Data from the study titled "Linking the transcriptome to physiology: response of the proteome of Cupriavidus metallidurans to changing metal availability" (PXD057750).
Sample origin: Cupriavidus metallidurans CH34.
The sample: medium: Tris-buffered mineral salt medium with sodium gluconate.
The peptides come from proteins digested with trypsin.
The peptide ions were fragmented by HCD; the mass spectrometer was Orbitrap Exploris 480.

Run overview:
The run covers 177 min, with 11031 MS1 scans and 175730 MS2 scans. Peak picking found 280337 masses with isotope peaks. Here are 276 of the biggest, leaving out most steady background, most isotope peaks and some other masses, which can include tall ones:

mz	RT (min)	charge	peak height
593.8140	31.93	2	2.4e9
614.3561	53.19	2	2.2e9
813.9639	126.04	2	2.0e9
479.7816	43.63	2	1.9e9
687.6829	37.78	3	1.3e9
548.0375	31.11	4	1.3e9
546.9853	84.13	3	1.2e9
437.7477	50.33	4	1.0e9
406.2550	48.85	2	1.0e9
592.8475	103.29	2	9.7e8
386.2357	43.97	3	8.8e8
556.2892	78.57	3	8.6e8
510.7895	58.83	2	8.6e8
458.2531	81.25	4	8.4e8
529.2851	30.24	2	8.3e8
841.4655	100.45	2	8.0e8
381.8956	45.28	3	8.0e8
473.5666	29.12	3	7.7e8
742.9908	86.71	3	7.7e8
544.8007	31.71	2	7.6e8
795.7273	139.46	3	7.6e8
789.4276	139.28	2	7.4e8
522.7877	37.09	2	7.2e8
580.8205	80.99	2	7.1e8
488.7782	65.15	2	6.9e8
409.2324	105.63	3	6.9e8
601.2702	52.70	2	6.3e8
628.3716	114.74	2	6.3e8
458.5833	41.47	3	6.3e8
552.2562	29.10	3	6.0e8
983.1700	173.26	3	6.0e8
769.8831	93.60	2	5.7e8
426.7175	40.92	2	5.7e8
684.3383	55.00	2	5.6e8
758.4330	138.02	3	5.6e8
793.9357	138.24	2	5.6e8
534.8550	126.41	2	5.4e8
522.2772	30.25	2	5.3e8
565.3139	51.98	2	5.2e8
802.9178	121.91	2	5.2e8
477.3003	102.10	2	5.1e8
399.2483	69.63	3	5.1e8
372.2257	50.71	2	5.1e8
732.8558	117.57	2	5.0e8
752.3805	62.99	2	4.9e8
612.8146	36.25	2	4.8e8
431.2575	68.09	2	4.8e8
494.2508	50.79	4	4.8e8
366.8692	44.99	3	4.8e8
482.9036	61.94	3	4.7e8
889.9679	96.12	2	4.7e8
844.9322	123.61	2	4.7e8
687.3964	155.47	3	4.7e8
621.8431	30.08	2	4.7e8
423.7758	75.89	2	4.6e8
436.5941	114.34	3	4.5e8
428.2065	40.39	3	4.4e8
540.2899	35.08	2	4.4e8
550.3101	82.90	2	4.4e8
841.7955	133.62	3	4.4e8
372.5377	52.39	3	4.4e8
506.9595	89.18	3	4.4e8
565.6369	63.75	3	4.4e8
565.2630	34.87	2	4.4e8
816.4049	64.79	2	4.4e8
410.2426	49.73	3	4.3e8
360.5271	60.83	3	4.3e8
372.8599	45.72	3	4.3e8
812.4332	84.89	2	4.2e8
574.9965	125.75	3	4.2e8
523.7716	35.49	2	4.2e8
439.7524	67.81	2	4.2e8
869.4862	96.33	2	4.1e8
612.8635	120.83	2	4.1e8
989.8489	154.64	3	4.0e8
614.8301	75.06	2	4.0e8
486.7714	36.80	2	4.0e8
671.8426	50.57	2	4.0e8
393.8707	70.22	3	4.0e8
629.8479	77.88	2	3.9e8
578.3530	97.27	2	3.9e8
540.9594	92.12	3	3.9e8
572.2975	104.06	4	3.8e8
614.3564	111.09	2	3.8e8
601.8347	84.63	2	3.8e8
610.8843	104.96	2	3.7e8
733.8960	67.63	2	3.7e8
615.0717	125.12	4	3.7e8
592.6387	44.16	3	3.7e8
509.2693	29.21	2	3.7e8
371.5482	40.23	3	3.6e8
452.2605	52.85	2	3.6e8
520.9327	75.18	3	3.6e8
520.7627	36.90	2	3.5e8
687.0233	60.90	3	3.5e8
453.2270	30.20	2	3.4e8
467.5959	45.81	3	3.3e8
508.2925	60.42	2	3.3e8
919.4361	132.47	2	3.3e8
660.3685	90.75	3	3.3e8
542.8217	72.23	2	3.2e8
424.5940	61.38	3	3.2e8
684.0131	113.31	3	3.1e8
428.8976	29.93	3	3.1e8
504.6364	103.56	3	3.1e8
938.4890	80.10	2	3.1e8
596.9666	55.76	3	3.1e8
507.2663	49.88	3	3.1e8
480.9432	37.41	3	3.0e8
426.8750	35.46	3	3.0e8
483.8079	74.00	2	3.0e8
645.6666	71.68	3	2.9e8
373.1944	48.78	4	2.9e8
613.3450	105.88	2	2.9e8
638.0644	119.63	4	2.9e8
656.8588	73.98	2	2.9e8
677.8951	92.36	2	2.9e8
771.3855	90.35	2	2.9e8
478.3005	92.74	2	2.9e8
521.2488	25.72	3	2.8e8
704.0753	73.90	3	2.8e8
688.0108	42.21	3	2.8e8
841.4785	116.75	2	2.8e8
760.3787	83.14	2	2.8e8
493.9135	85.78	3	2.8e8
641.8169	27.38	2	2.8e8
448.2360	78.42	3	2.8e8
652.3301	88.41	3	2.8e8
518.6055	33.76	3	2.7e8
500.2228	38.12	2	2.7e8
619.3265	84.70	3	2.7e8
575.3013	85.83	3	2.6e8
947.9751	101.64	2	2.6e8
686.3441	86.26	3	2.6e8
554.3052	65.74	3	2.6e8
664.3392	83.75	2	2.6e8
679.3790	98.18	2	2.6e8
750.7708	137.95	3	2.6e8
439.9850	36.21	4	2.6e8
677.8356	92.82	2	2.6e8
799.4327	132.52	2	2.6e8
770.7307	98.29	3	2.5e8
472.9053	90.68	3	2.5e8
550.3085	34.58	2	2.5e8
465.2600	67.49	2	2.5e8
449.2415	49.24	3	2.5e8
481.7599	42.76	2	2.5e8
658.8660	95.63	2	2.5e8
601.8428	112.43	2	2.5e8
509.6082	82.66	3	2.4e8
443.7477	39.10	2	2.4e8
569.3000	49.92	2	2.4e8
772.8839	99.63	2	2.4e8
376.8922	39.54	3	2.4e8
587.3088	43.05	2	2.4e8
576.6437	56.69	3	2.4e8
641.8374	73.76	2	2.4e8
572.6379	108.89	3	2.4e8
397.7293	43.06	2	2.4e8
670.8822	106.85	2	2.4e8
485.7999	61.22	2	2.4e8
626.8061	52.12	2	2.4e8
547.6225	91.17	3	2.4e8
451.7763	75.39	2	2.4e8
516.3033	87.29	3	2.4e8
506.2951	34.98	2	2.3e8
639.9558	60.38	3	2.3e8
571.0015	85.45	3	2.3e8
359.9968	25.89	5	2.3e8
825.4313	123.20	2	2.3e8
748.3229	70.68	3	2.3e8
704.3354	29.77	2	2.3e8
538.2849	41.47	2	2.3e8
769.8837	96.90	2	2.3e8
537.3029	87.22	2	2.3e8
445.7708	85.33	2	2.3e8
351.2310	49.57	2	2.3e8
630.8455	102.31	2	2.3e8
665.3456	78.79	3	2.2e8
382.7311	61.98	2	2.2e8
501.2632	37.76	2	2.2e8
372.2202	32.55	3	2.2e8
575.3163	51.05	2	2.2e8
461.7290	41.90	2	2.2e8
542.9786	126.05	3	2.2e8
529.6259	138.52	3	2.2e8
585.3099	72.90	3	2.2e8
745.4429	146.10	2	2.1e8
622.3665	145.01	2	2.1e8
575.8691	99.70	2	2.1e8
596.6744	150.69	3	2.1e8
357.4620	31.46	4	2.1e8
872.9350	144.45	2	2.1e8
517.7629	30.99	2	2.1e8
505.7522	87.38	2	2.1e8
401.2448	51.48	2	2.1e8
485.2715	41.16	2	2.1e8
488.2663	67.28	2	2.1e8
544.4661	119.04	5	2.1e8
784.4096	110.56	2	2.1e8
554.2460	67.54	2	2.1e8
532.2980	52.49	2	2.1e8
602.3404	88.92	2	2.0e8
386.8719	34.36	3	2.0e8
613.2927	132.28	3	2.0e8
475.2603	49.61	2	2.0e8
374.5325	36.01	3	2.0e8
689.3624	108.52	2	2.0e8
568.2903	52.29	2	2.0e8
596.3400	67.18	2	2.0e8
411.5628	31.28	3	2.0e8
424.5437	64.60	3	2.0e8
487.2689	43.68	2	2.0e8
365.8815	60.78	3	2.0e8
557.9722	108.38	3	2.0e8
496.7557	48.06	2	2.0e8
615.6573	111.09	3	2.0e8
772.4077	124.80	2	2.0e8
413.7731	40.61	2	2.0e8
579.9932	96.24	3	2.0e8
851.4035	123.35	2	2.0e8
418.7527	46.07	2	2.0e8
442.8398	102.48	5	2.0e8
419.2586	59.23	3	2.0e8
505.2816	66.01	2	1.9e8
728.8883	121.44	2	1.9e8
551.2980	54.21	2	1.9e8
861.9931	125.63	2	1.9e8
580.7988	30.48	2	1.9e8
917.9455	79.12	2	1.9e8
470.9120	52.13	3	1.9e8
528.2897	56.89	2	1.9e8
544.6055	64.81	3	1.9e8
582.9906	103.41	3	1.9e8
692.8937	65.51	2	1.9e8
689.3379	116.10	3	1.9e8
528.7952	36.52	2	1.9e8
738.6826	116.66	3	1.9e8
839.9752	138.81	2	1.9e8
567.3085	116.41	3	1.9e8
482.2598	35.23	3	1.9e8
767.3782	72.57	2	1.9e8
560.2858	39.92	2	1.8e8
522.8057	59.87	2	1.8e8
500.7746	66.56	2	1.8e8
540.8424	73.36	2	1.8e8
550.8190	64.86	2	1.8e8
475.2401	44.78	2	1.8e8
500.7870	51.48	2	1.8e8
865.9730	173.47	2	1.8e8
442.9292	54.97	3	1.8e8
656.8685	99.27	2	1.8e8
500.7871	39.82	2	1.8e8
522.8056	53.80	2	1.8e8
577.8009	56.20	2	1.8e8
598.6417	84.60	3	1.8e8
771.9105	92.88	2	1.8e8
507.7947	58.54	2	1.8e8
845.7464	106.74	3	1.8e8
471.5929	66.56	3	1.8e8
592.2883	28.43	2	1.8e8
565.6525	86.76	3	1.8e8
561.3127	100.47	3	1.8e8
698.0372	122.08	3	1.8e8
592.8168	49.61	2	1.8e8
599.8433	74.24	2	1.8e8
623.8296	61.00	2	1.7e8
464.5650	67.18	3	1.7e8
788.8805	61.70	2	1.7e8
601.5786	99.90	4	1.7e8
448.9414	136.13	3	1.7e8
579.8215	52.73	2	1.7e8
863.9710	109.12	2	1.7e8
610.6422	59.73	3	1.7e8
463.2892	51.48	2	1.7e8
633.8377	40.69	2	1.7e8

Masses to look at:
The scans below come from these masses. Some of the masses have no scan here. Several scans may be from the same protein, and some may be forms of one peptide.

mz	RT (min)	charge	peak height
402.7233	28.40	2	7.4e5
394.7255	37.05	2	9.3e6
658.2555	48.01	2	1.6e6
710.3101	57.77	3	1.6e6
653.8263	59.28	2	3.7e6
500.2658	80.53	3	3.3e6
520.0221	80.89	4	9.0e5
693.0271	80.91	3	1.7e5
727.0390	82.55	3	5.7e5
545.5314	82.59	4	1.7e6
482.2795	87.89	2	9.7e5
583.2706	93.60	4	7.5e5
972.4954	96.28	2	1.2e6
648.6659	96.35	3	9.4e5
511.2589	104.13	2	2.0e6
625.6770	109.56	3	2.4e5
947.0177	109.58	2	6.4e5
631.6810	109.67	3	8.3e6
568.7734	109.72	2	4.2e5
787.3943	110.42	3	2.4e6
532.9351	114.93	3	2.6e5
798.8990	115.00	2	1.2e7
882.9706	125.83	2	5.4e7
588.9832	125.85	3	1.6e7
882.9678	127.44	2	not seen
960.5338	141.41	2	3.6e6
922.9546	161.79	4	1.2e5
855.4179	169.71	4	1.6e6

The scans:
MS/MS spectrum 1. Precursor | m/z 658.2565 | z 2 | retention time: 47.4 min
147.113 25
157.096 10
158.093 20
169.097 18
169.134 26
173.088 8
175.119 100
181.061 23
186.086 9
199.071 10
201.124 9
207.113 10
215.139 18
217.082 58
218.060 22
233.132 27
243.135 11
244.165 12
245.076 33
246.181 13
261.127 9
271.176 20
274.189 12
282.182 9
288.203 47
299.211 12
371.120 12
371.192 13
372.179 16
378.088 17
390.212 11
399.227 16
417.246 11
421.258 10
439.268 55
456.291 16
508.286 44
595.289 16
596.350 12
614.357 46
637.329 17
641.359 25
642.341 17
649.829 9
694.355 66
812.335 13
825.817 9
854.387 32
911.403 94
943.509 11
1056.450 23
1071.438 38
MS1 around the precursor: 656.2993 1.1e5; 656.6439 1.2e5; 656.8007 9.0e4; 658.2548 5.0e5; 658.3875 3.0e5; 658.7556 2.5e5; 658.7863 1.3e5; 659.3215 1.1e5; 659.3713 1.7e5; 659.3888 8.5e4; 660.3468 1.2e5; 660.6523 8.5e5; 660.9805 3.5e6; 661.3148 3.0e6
Candidate peptides:
#1 DEC(+57.02)GC(+57.02)GESFRV | 0.99
Peak labels:
mz,ion
217.08,a2
245.08,b2
274.19,y2
378.09,int C(+57.02)GC(+57.02)
421.26,y3
508.29,y4
637.33,y5
694.36,y6
854.39,y7
911.40,y8
1071.44,y9

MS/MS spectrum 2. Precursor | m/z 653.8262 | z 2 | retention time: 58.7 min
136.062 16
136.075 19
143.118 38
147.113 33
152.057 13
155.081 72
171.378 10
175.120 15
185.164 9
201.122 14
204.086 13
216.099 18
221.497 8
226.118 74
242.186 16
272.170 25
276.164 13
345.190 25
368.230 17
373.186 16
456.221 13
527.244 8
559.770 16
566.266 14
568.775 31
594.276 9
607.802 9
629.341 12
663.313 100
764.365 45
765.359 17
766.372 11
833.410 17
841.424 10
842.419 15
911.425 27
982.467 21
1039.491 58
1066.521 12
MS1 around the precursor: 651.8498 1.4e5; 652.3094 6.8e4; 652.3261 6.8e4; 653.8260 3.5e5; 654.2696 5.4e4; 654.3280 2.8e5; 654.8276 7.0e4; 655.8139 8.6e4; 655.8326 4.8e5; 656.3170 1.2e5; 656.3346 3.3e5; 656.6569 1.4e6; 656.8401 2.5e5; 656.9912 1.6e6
Candidate peptides:
#1 GLPGAFTPTC(+57.02)SAK | 0.99
Peak labels:
mz,ion
143.12,a2
147.11,y1
155.08,int PG
201.12,y2-NH3
226.12,int PGA
373.19,int PGAF
456.22,y8++
559.77,y11-H2O++
566.27,y5
568.78,y11++
663.31,y6
764.37,y7
911.43,y8
982.47,y9
1039.49,y10

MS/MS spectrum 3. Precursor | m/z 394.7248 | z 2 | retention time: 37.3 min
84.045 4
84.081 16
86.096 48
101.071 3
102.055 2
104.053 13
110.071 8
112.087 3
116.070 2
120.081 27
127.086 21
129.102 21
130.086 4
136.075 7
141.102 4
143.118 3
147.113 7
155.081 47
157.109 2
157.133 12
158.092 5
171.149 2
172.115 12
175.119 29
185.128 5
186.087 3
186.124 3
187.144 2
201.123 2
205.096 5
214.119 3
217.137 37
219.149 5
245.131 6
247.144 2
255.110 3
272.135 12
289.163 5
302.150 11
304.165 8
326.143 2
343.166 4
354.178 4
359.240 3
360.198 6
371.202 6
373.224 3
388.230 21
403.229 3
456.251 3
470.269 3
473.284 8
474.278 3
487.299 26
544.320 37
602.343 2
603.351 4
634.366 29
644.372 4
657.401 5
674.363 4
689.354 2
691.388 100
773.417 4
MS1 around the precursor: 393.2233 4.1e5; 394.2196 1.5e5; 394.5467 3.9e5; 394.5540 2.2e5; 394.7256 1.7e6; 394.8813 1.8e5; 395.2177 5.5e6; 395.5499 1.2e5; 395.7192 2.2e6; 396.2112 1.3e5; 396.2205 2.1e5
Candidate peptides:
#1 MIAIGQR | 0.98
Peak labels:
mz,ion
84.05,immonium Q-NH3
86.10,immonium L/I
101.07,immonium Q
104.05,immonium M
112.09,immonium R-NH3
157.11,y1-H2O
158.09,y1-NH3
175.12,y1
217.14,a2
245.13,b2
360.20,y3
456.25,y4-NH3
473.28,y4
544.32,y5
657.40,y6

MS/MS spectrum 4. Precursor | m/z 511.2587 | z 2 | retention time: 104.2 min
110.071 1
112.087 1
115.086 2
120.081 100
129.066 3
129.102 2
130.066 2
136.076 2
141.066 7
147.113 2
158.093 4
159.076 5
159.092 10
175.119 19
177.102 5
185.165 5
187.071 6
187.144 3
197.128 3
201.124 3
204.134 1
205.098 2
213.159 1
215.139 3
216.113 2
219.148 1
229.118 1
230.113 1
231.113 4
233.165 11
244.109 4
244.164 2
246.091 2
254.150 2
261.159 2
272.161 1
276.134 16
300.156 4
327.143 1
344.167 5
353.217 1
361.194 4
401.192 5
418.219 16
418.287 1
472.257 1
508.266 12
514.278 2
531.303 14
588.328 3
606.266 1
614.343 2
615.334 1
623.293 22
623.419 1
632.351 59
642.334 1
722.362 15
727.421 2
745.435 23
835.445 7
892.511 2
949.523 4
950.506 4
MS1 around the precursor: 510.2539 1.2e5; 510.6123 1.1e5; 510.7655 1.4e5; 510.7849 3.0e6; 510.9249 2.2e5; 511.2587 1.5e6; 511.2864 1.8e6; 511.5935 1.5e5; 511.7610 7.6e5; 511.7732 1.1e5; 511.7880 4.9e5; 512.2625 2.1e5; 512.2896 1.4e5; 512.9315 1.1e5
Candidate peptides:
#1 ADLVDFWR | 0.99
Peak labels:
mz,ion
112.09,immonium R-NH3
120.08,immonium F
158.09,y1-NH3
159.08,a2
159.09,immonium W
175.12,y1
185.17,int LV-CO
187.07,b2
201.12,int DL-CO
213.16,int LV
229.12,int DL
272.16,a3
300.16,b3
361.19,y2
508.27,y3
606.27,y4-NH3
623.29,y4
722.36,y5
835.45,y6
Apparently also in the isolation window: AGFITLGWR [z=2] - b2 129.07, b3 276.13, y3 418.22, y4 531.30, y5 632.35, y6 745.44, y8 949.52

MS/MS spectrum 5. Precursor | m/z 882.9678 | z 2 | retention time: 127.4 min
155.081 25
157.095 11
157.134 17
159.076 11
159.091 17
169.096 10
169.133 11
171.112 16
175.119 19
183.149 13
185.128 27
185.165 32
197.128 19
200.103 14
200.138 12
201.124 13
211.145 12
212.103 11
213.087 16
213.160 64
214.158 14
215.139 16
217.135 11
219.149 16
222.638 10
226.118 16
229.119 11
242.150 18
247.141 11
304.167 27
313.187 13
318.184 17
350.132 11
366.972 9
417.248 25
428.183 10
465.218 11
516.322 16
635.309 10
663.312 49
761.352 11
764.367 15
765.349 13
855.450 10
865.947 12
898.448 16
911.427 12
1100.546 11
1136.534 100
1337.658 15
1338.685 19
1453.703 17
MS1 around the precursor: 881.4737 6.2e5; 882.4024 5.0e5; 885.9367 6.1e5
Against scan 2, this peptide measures about 458.28 Da heavier. Recurring here: that scan's y6, y7 and y8.
Candidate peptides:
#1 IVVFGLPGAFTPTC(+57.02)SAK | 0.99
Peak labels:
mz,ion
185.17,a2
200.14,y2-H2O
201.12,y2-NH3
213.16,b2
226.12,int PGA
304.17,int VFG
318.18,int FGL
417.25,int VFGL
465.22,y4
516.32,b5
663.31,y6
764.37,y7
911.43,y8
1136.53,y11
1453.70,y14

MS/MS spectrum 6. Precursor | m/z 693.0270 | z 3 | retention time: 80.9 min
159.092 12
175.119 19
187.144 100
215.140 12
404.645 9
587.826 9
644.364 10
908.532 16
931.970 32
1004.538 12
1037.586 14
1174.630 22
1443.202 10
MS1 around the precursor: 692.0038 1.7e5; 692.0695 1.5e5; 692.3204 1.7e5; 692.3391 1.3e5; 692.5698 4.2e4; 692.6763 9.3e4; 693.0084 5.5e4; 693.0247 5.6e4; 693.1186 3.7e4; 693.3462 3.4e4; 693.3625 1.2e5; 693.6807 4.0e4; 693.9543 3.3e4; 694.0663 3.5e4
Candidate peptides:
#1 TISSAQSDIHEHLAALVER | 0.90
Peak labels:
mz,ion
175.12,y1
187.14,a2
215.14,b2
587.83,y10++
644.36,y11++
908.53,y8
931.97,y17++
1037.59,y9
1174.63,y10

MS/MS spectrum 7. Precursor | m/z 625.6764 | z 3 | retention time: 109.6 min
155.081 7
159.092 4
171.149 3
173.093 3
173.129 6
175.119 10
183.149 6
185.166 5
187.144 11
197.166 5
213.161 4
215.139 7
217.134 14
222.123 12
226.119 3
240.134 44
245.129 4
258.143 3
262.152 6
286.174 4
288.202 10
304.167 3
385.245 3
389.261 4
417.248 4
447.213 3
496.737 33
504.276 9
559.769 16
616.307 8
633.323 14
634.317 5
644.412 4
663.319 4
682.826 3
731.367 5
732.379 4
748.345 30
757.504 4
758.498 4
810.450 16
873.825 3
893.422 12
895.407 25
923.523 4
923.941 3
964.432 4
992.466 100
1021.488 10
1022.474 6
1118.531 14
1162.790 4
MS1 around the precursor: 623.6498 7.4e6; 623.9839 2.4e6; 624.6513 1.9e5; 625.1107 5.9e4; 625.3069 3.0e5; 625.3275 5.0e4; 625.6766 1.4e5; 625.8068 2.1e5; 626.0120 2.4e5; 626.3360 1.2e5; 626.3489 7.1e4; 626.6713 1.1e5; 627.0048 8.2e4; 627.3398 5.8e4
Candidate peptides:
#1 KIVVFGLPGAFT(-18.01)PTC(+57.02)SAK | 0.30
Peak labels:
mz,ion
447.21,y8++
559.77,y11++
616.31,y12++
644.41,b6
663.32,y6
757.50,b7
893.42,y8
1021.49,y10
1118.53,y11

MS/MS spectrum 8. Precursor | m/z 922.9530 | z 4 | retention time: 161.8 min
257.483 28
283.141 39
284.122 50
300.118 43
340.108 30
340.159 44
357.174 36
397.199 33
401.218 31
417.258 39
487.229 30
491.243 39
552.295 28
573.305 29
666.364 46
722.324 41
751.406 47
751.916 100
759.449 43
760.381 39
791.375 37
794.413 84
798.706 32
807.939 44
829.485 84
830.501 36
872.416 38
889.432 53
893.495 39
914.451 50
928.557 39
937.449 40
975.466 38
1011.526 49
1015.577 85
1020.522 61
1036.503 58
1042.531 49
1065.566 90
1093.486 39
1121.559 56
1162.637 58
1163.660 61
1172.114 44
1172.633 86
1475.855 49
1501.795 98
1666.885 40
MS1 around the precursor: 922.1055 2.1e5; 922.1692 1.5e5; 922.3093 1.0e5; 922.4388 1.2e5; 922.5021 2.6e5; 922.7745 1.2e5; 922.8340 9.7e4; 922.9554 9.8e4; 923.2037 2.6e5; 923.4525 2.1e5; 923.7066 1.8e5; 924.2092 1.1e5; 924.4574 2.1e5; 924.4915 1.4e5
Candidate peptides:
#1 VPDATLYEFFETESEGC(+57.02)VLGPNAFSVAELVK(+57.02)GR | 0.35
Peak labels:
mz,ion
283.14,int PNA
284.12,int PDA
340.16,int GPNA
417.26,y3
751.41,y14++
760.38,b7
807.94,y15++
829.49,y7
889.43,b8
928.56,y8
1015.58,y9
1036.50,b9
1162.64,y10
1501.80,y14

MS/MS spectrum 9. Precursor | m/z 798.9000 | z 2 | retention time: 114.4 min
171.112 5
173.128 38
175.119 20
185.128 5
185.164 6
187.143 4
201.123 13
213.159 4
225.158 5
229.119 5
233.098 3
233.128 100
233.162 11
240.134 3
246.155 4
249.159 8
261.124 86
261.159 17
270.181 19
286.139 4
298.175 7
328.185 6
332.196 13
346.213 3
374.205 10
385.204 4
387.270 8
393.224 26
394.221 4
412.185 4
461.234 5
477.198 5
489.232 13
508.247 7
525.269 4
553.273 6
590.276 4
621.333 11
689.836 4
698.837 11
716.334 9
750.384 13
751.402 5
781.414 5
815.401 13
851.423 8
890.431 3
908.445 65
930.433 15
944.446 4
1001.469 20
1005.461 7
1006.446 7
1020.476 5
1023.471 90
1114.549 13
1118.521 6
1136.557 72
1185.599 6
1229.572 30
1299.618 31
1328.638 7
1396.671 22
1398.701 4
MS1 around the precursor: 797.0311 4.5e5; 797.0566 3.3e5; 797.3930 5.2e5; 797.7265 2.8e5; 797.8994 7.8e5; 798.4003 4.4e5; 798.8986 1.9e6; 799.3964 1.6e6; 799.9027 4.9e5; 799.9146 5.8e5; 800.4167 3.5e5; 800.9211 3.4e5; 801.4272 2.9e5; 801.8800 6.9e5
Candidate peptides:
#1 SLPYIDGTELDFAR | 0.99
Peak labels:
mz,ion
173.13,a2
175.12,y1
201.12,b2
229.12,int ID
233.13,int PY-CO
246.16,y2
261.12,int PY
270.18,a3
286.14,int IDG
298.18,b3
374.21,int LPY
393.22,y3
461.23,b4
489.23,int PYID
508.25,y4
621.33,y5
689.84,y12-H2O++
698.84,y12++
750.38,y6
851.42,y7
890.43,y8-H2O
908.45,y8
1005.46,y9-H2O
1006.45,y9-NH3
1023.47,y9
1136.56,y10
1299.62,y11
1396.67,y12

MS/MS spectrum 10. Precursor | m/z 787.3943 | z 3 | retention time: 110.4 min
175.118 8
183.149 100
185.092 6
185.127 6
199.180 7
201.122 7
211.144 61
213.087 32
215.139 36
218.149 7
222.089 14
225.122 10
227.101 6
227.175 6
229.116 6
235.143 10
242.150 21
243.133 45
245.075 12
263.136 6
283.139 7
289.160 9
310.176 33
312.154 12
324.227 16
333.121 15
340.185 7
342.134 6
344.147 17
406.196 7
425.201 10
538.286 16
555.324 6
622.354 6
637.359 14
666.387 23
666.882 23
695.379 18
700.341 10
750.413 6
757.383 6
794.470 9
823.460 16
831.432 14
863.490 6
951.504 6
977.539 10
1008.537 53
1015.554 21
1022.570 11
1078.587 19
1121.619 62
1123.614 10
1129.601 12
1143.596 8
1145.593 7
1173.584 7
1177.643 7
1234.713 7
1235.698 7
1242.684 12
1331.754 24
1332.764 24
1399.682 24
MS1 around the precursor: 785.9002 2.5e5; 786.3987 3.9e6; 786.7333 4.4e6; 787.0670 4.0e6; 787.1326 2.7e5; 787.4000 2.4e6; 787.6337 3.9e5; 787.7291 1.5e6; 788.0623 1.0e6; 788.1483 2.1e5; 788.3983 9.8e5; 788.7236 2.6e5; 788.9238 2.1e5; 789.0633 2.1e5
Candidate peptides:
#1 LEYVDEVLPEDQVFETHGIK | 0.90
Peak labels:
mz,ion
215.14,a2
225.12,b2-H2O
243.13,b2
406.20,b3
555.32,y5
700.34,y12++
831.43,y7
1173.58,y10
1399.68,y12
Apparently also in the isolation window: LQPILGQSVVLDYK [z=2] - b2 242.15, y2 310.18, y3 425.20, y4 538.29, y8 951.50, y9 1008.54, y10 1121.62, y12 1331.75

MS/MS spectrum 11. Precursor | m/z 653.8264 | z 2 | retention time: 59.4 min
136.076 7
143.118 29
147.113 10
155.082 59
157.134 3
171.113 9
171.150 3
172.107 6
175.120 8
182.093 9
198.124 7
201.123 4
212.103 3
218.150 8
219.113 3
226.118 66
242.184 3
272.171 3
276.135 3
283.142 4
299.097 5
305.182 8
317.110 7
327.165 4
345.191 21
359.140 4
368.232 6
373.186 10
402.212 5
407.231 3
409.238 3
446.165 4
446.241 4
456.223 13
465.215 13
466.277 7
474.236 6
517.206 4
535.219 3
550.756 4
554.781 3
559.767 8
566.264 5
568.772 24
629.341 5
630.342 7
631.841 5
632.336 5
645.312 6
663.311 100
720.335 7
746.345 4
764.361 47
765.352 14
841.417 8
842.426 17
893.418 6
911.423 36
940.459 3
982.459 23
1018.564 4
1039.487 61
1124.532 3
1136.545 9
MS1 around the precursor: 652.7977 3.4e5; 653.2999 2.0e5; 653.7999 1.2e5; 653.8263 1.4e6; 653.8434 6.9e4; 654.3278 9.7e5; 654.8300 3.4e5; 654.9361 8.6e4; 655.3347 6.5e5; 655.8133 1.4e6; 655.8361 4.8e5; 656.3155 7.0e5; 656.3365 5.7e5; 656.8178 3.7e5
The same precursor as scan 2. The peaks in common include that scan's y5, y6, y7, y8, y8++, y9, y10 and y11++.
Candidate peptides:
#1 GLPGAFTPTC(+57.02)SAK | 0.99
Peak labels:
mz,ion
143.12,a2
147.11,y1
155.08,int PG
171.11,b2
201.12,y2-NH3
218.15,y2
219.11,int AF
226.12,int PGA
276.14,int GAF
305.18,y3
359.14,int PTC(+57.02)
373.19,int PGAF
456.22,y8++
465.22,y4
474.24,int PGAFT
517.21,int PTC(+57.02)SA
559.77,y11-H2O++
566.26,y5
568.77,y11++
645.31,prec-NH3++
663.31,y6
746.35,y7-H2O
764.36,y7
842.43,b9
893.42,y8-H2O
911.42,y8
982.46,y9
1039.49,y10
1136.55,y11

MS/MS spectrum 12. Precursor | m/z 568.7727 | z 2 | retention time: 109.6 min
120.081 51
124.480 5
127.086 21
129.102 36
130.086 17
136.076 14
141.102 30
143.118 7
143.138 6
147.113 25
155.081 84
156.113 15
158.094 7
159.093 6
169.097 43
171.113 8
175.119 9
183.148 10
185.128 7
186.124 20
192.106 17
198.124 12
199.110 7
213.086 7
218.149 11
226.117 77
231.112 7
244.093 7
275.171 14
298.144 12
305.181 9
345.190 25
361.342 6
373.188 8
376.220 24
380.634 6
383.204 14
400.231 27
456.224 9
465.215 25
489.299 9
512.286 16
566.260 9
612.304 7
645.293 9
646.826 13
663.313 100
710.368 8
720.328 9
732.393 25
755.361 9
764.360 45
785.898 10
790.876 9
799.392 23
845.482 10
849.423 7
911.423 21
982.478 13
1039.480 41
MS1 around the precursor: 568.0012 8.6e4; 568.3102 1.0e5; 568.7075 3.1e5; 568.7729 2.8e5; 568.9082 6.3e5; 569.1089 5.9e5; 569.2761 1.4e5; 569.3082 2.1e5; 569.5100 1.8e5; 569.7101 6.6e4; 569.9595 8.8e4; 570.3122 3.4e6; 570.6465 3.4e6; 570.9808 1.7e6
Against scan 2, the neutral mass is about 170.11 Da lighter. Shared peaks include that scan's y1, y5, y6, y7, y8, y8++, y9 and y10.
Candidate peptides:
#1 PGAFTPTC(+57.02)SAK | 0.99
Peak labels:
mz,ion
120.08,immonium F
127.09,a2
129.10,y1-H2O
130.09,y1-NH3
147.11,y1
155.08,b2
171.11,int TP-CO
198.12,a3
199.11,int TP
218.15,y2
226.12,b3
305.18,y3
345.19,a4
373.19,b4
456.22,y8++
465.22,y4
566.26,y5
645.29,y6-H2O
663.31,y6
764.36,y7
911.42,y8
982.48,y9
1039.48,y10

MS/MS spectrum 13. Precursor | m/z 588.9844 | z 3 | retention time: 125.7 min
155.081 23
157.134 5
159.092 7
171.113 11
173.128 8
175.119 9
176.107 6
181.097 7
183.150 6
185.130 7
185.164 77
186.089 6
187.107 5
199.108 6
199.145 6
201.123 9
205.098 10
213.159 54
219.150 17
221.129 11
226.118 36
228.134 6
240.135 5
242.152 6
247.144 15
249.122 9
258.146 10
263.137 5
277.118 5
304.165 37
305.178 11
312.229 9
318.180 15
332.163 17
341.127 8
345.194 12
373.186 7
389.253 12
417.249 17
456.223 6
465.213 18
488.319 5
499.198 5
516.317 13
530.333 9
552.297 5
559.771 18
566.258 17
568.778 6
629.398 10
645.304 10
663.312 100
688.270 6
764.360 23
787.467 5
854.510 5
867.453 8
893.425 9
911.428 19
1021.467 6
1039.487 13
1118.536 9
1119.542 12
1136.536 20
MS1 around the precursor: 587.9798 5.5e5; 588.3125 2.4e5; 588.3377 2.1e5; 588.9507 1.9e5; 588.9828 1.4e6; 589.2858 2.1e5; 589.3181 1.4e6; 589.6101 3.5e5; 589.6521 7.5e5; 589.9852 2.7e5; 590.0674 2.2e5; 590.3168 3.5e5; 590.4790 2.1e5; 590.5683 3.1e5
Same neutral mass as scan 5, at another charge, but 2 min earlier. Recurring here: that scan's b2, b5, y4, y6, y7, y8 and y11.
Candidate peptides:
#1 IVVFGLPGAFTPTC(+57.02)SAK | 0.99
Peak labels:
mz,ion
155.08,int PG
171.11,int GL
181.10,int TP-H2O
185.16,a2
199.11,int TP
199.15,int VV
201.12,y2-NH3
205.10,int FG
213.16,b2
219.15,int VF-CO
221.13,int FT-CO
226.12,int PGA
247.14,int VF
249.12,int FT
304.17,int VFG
305.18,y3
312.23,b3
318.18,int FGL
332.16,y6++
373.19,int PGAF
417.25,int VFGL
456.22,y8++
465.21,y4
516.32,b5
559.77,y11-H2O++
566.26,y5
568.78,y11++
629.40,b6
645.30,y6-H2O
663.31,y6
764.36,y7
854.51,b9
893.43,y8-H2O
911.43,y8
1021.47,y10-H2O
1039.49,y10
1118.54,y11-H2O
1119.54,y11-H2O isotope
1136.54,y11

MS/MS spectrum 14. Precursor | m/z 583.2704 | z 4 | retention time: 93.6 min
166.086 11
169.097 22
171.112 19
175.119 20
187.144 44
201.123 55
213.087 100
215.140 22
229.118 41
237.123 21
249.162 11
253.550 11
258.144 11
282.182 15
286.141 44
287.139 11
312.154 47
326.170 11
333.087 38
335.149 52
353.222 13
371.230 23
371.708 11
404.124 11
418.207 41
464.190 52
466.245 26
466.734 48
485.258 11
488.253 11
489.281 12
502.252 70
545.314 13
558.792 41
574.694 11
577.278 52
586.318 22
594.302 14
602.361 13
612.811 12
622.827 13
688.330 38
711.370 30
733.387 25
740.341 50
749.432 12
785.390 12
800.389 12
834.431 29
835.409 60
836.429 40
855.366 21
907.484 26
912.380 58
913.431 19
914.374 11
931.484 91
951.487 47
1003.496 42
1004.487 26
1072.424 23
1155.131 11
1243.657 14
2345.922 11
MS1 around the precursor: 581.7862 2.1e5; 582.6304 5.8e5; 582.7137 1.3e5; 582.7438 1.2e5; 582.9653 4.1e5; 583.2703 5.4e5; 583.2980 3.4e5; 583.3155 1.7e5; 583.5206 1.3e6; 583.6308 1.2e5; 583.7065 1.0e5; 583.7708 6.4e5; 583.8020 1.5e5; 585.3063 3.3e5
Candidate peptides:
#1 WHGHAVFPALAAC(+57.02)GDYLEC(+57.02)R | 0.99
Peak labels:
mz,ion
175.12,y1
282.18,int PAL
333.09,int C(+57.02)GD
335.15,y2
353.22,int PALA
404.12,int AC(+57.02)GD
418.21,b7++
464.19,y3
466.73,b8++
502.25,b9++
558.79,b10++
577.28,y4
594.30,b11++
688.33,b6
740.34,y5
835.41,b7
855.37,y6
912.38,y7
1003.50,b9
1072.42,y8

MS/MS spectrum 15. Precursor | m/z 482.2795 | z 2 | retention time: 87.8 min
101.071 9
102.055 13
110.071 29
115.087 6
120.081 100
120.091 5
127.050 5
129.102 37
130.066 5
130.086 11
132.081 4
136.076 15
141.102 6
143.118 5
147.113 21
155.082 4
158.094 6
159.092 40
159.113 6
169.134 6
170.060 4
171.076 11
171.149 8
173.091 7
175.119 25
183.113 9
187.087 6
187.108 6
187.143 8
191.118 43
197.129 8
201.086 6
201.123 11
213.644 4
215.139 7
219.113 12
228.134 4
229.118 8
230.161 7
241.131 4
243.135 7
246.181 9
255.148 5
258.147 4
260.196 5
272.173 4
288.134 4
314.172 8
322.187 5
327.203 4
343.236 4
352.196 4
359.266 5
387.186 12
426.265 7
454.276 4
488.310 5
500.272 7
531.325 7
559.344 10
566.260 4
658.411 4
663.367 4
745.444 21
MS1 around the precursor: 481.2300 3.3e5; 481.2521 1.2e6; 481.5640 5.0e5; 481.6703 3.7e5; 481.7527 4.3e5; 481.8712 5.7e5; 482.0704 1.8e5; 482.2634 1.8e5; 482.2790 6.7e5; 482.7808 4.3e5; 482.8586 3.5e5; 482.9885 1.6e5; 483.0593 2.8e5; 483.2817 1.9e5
Candidate peptides:
#1 AFSVAELVK | 0.99
Peak labels:
mz,ion
102.06,immonium E
120.08,immonium F
129.10,y1-H2O
130.09,y1-NH3
147.11,y1
191.12,a2
219.11,b2
246.18,y2
258.15,int SVA
288.13,b3-H2O
314.17,int AEL
359.27,y3
387.19,int SVAE
488.31,y4
559.34,y5
658.41,y6
745.44,y7

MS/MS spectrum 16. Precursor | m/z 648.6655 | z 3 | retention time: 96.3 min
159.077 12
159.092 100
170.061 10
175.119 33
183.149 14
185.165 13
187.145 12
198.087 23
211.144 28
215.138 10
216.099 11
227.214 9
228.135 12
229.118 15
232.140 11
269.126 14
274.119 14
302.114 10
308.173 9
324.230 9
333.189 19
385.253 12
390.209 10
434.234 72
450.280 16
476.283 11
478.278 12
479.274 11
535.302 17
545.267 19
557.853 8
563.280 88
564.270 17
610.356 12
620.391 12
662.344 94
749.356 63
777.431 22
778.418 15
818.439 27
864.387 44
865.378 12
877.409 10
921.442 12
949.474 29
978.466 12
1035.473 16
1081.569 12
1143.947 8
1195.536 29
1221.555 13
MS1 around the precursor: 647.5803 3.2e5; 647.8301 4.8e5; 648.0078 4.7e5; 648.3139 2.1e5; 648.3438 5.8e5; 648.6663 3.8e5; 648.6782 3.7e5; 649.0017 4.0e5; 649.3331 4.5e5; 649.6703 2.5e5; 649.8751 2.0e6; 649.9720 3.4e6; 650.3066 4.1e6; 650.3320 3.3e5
Candidate peptides:
#1 AGSAPLILDAGC(+57.02)GVGESTLR | 0.90
Peak labels:
mz,ion
175.12,y1
198.09,b3-H2O
216.10,b3
269.13,b4-H2O
324.23,int PLI
476.28,y4
610.36,b7
662.34,y6
818.44,y8
978.47,y9
1035.47,y10
1221.56,y12

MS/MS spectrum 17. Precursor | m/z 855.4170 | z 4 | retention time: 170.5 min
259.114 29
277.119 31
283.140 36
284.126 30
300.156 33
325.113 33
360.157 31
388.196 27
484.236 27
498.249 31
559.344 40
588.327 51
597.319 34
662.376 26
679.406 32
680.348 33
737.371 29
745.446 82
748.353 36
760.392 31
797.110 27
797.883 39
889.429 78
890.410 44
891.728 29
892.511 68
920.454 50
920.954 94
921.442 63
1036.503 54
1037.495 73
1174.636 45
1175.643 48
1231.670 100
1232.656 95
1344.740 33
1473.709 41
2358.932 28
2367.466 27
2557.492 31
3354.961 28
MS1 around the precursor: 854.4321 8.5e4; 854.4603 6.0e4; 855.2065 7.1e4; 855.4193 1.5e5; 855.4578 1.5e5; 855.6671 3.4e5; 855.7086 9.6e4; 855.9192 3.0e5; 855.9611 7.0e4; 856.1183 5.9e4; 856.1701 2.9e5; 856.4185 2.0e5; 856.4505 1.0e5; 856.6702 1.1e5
Candidate peptides:
#1 VPDATLYEFFETESEGC(+57.02)VLGPNAFSVAELVK | 0.90
Peak labels:
mz,ion
283.14,int PNA
284.13,int PDA
300.16,int VAE
484.24,b5
559.34,y5
597.32,b6
745.45,y7
760.39,b7
889.43,b8
892.51,y8
1036.50,b9
1174.64,y11
1175.64,y11 isotope
1231.67,y12
1344.74,y13

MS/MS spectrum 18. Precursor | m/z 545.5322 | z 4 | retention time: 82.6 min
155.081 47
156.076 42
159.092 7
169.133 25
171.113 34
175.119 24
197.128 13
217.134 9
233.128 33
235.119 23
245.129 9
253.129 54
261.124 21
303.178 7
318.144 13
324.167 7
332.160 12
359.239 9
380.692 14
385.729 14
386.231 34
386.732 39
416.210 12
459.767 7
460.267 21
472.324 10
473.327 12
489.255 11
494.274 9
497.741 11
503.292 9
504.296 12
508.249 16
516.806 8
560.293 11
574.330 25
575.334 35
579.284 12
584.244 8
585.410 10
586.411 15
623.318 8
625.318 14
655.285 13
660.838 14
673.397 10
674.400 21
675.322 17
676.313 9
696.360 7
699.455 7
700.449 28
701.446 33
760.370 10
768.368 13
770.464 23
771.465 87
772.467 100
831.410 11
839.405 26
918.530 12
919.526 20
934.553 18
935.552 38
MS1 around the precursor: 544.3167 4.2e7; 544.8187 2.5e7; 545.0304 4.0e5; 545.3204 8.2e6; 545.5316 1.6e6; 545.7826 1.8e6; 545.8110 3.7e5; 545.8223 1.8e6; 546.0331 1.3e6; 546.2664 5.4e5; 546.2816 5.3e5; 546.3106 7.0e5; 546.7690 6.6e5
Candidate peptides:
#1 KPIGAPSQHAFDAAIDAWQR | 0.90
Peak labels:
mz,ion
159.09,immonium W
175.12,y1
245.13,y3++
303.18,y2
489.26,y3
494.27,b10++
560.29,y4
625.32,b12++
660.84,b13++
675.32,y5
696.36,b14++
Apparently also in the isolation window: GPYANLIAIR [z=2] - b2 155.08, b3 318.14, y3 359.24, y4 472.32, y5 585.41, y6 699.46

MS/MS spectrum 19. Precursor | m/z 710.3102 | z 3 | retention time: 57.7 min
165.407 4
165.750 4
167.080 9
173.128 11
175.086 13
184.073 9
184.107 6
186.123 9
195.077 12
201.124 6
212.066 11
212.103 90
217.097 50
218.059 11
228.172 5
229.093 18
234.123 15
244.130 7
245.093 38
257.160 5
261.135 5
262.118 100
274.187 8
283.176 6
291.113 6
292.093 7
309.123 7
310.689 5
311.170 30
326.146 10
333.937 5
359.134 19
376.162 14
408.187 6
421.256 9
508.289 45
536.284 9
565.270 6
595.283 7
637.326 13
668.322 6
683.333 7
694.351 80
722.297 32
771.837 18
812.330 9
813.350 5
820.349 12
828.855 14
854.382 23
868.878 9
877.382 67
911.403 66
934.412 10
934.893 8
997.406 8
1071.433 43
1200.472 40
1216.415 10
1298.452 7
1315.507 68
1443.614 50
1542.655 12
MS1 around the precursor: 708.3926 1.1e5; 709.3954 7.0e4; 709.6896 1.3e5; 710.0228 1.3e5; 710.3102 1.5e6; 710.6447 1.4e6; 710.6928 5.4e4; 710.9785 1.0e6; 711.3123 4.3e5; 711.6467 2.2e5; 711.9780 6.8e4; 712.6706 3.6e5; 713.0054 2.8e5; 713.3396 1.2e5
Relative to scan 1, this peptide measures about 813.41 Da heavier. Shared peaks include scan 1's y2, y3, y4, y5, y6, y7, y8 and y9.
Candidate peptides:
#1 FNNPNVKDEC(+57.02)GC(+57.02)GESFRV | 0.99
Peak labels:
mz,ion
184.11,int NP-CO
212.10,int NP
218.06,int C(+57.02)G
228.17,int VK
229.09,int NN
234.12,a2
244.13,int KD
245.09,b2-NH3
257.16,y2-NH3
262.12,b2
274.19,y2
311.17,int PNV
326.15,int NNP
359.13,b3-NH3
376.16,b3
421.26,y3
508.29,y4
637.33,y5
668.32,b6-H2O
683.33,int PNVKDE
694.35,y6
722.30,y12++
771.84,y13++
820.35,y14-NH3++
828.86,y14++
854.38,y7
868.88,y15-NH3++
877.38,y15++
911.40,y8
934.41,y16++
997.41,b17-H2O++
1071.43,y9
1200.47,y10
1315.51,y11
1443.61,y12
1542.66,y13

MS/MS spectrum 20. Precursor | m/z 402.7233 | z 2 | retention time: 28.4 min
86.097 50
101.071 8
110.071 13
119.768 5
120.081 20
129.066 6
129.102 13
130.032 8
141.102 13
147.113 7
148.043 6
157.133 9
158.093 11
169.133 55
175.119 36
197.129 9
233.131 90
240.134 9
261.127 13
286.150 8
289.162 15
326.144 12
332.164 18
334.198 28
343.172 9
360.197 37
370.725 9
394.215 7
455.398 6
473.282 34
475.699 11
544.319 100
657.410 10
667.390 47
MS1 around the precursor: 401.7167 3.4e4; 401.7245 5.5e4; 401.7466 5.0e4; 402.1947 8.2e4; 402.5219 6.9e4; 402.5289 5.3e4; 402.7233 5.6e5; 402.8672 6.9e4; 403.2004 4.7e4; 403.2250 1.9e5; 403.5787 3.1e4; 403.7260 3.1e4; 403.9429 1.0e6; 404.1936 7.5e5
Relative to scan 3, this peptide measures about 16.00 Da heavier. Shared peaks include scan 3's y1, y3, y4 and y5. Moved by the same mass: that scan's b2 to 261.13.
Candidate peptides:
#1 M(+15.99)IAIGQR | 0.99
Peak labels:
mz,ion
86.10,immonium L/I
101.07,immonium Q
158.09,y1-NH3
175.12,y1
197.13,b2-CH4SO
233.13,a2
261.13,b2
286.15,y2-NH3
332.16,b3
343.17,y3-NH3
360.20,y3
370.73,prec-CH4SO++
473.28,y4
544.32,y5

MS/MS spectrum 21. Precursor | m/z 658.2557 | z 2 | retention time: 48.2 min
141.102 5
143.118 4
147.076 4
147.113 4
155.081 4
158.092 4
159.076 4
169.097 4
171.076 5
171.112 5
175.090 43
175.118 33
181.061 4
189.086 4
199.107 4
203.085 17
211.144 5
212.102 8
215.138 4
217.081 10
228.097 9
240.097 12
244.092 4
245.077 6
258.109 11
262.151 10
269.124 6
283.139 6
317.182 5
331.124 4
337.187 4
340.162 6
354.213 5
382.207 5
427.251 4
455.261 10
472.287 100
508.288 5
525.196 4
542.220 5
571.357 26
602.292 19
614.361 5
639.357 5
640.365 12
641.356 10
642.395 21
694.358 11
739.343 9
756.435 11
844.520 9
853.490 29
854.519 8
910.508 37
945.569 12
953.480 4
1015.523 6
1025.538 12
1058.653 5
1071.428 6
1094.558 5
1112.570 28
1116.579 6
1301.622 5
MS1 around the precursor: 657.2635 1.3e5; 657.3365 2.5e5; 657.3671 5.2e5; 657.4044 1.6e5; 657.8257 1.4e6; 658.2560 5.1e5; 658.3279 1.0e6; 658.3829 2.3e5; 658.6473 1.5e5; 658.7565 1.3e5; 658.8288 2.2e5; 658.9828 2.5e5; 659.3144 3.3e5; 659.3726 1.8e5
The same precursor as scan 1. Recurring here: scan 1's b2, y4, y6 and y9.
Candidate peptides:
#1 DEC(+57.02)GC(+57.02)GESFRV | 0.90
Peak labels:
mz,ion
217.08,a2
245.08,b2
508.29,y4
694.36,y6
1071.43,y9
Apparently also in the isolation window: AMSDGPNAVPLSR [z=2] - y1 175.12, b2 203.09, y2 262.15, y4 472.29, y5 571.36, y6 642.40, y7 756.44, y8 853.49, y9 910.51, y10 1025.54, y11 1112.57

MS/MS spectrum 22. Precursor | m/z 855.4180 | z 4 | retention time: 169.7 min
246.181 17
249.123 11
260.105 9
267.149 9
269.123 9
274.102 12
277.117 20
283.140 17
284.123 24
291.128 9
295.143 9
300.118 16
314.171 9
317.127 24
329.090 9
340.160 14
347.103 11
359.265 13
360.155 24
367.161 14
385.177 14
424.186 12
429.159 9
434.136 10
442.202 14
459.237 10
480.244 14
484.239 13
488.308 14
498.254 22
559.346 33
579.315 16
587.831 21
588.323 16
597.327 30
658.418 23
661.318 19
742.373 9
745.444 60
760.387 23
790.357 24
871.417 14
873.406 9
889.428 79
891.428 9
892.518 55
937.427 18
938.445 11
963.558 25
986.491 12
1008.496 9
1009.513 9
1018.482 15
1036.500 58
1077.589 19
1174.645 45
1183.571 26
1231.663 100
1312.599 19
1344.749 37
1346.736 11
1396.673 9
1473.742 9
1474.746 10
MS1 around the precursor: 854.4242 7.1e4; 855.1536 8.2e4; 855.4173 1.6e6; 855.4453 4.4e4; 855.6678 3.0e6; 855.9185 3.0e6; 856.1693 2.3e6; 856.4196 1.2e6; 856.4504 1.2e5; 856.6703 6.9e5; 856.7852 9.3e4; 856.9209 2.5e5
Same precursor as scan 17. The peaks in common include scan 17's b8, b9, y5, y7, y8, y11, y12 and y13.
Candidate peptides:
#1 VPDATLYEFFETESEGC(+57.02)VLGPNAFSVAELVK | 0.99
Peak labels:
mz,ion
246.18,y2
249.12,int EF-CO
260.11,int C(+57.02)V
267.15,int FF-CO
269.12,int GPN
274.10,int SEG
277.12,int EF
283.14,int PNA
284.12,int PDA
295.14,int FF
314.17,int AEL
317.13,int GC(+57.02)V
329.09,int EGC(+57.02)-H2O
340.16,int GPNA
347.10,int EGC(+57.02)
359.27,y3
424.19,int EFF
434.14,int SEGC(+57.02)
484.24,b5
488.31,y4
498.25,int PDATL
559.35,y5
579.32,b6-H2O
587.83,y11++
597.33,b6
658.42,y6
661.32,int PDATLY
742.37,b7-H2O
745.44,y7
760.39,b7
871.42,b8-H2O
889.43,b8
892.52,y8
963.56,y9
1008.50,a9
1018.48,b9-H2O
1036.50,b9
1077.59,y10
1174.65,y11
1183.57,b10
1231.66,y12
1312.60,b11
1344.75,y13

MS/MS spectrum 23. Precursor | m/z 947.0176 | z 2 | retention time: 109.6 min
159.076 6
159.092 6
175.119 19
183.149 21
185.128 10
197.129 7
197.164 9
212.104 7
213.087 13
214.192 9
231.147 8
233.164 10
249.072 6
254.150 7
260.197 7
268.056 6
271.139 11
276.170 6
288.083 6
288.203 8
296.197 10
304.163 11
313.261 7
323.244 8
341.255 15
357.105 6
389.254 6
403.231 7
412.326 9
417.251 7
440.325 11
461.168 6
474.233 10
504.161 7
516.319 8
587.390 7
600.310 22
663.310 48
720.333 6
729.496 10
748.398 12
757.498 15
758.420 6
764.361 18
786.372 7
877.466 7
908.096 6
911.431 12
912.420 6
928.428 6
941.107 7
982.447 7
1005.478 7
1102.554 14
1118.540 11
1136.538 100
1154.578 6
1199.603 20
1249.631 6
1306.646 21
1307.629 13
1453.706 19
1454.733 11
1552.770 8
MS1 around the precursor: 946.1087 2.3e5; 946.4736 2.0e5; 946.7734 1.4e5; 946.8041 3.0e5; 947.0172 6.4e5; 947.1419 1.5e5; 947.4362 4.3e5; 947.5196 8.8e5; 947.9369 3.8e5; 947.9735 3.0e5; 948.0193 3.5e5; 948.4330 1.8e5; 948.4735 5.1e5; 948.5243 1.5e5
Compared with scan 13, this peptide measures about 128.09 Da heavier. Recurring here: scan 13's y6, y7, y8 and y11. Shifted by that mass: that scan's b2 to 341.26 (b3 here), b3 to 440.33 (b4 here), b6 to 757.50 (b7 here).
Candidate peptides:
#1 KIVVFGLPGAFTPTC(+57.02)SAK | 0.90
Peak labels:
mz,ion
159.08,int SA
214.19,a2
313.26,a3
323.24,b3-H2O
341.26,b3
403.23,int VVFG
412.33,a4
417.25,int VFGL
440.33,b4
474.23,int PGAFT
587.39,b5
663.31,y6
757.50,b7
764.36,y7
911.43,y8
1118.54,y11-H2O
1136.54,y11
1249.63,y12
1306.65,y13
1453.71,y14
1552.77,y15

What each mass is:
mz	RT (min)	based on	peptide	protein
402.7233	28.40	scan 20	M(+15.99)IAIGQR	Glutathione-dependent peroxiredoxin (Q1LIN2)
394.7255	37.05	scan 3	MIAIGQR	Glutathione-dependent peroxiredoxin (Q1LIN2)
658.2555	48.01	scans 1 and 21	DEC(+57.02)GC(+57.02)GESFRV	iscA
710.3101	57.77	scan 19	FNNPNVKDEC(+57.02)GC(+57.02)GESFRV	iscA
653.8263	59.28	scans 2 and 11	GLPGAFTPTC(+57.02)SAK	Glutathione-dependent peroxiredoxin (Q1LIN2)
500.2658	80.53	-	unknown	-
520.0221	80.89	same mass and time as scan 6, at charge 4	TISSAQSDIHEHLAALVER	tRNA (guanine(46)-N(7))-methyltransferase (Q1LKF4)
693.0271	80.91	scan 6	TISSAQSDIHEHLAALVER	tRNA (guanine(46)-N(7))-methyltransferase (Q1LKF4)
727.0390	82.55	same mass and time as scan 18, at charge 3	KPIGAPSQHAFDAAIDAWQR	tRNA (guanine(46)-N(7))-methyltransferase (Q1LKF4)
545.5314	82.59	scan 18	KPIGAPSQHAFDAAIDAWQR	tRNA (guanine(46)-N(7))-methyltransferase (Q1LKF4)
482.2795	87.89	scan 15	AFSVAELVK	Glutathione-dependent peroxiredoxin (Q1LIN2)
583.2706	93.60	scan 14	WHGHAVFPALAAC(+57.02)GDYLEC(+57.02)R	tRNA (guanine(46)-N(7))-methyltransferase (Q1LKF4)
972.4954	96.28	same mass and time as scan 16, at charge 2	AGSAPLILDAGC(+57.02)GVGESTLR	tRNA (guanine(46)-N(7))-methyltransferase (Q1LKF4)
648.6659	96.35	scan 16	AGSAPLILDAGC(+57.02)GVGESTLR	tRNA (guanine(46)-N(7))-methyltransferase (Q1LKF4)
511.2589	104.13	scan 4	ADLVDFWR	tRNA (guanine(46)-N(7))-methyltransferase (Q1LKF4)
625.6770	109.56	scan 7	KIVVFGLPGAFT(-18.01)PTC(+57.02)SAK (only a guess)	Glutathione-dependent peroxiredoxin (Q1LIN2), if the peptide is right
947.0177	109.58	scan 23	KIVVFGLPGAFTPTC(+57.02)SAK	Glutathione-dependent peroxiredoxin (Q1LIN2)
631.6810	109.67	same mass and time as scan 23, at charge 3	KIVVFGLPGAFTPTC(+57.02)SAK	Glutathione-dependent peroxiredoxin (Q1LIN2)
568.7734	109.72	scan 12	PGAFTPTC(+57.02)SAK	Glutathione-dependent peroxiredoxin (Q1LIN2)
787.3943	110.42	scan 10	LEYVDEVLPEDQVFETHGIK	iscA
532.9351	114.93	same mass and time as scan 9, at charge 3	SLPYIDGTELDFAR	iscA
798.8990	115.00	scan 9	SLPYIDGTELDFAR	iscA
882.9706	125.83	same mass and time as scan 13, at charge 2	IVVFGLPGAFTPTC(+57.02)SAK	Glutathione-dependent peroxiredoxin (Q1LIN2)
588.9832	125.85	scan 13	IVVFGLPGAFTPTC(+57.02)SAK	Glutathione-dependent peroxiredoxin (Q1LIN2)
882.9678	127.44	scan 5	IVVFGLPGAFTPTC(+57.02)SAK	Glutathione-dependent peroxiredoxin (Q1LIN2)
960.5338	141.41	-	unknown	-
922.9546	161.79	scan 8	VPDATLYEFFETESEGC(+57.02)VLGPNAFSVAELVK(+57.02)GR (only a guess)	Glutathione-dependent peroxiredoxin (Q1LIN2), if the peptide is right
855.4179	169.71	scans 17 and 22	VPDATLYEFFETESEGC(+57.02)VLGPNAFSVAELVK	Glutathione-dependent peroxiredoxin (Q1LIN2)

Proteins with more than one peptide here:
- Scans 1, 9, 10, 19 and 21: 4 peptides of Iron-binding protein IscA (iscA, Q1LPL3). These scans cover residues 48-67, 74-87 and 96-113 of its 113 residues.
- Scans 2, 3, 5, 11, 12, 13, 15, 17, 20, 22 and 23: 7 peptides of Glutathione-dependent peroxiredoxin (Rmet_3122, Q1LIN2). These scans cover residues 1-38 and 41-58 of its 168 residues. Scans 7 and 8 may belong here too.
- Scans 4, 6, 14, 16 and 18: 5 peptides of tRNA (guanine(46)-N(7))-methyltransferase (Rmet_2495, Q1LKF4). These scans cover residues 22-40, 48-87, 127-134 and 164-183 of its 236 residues.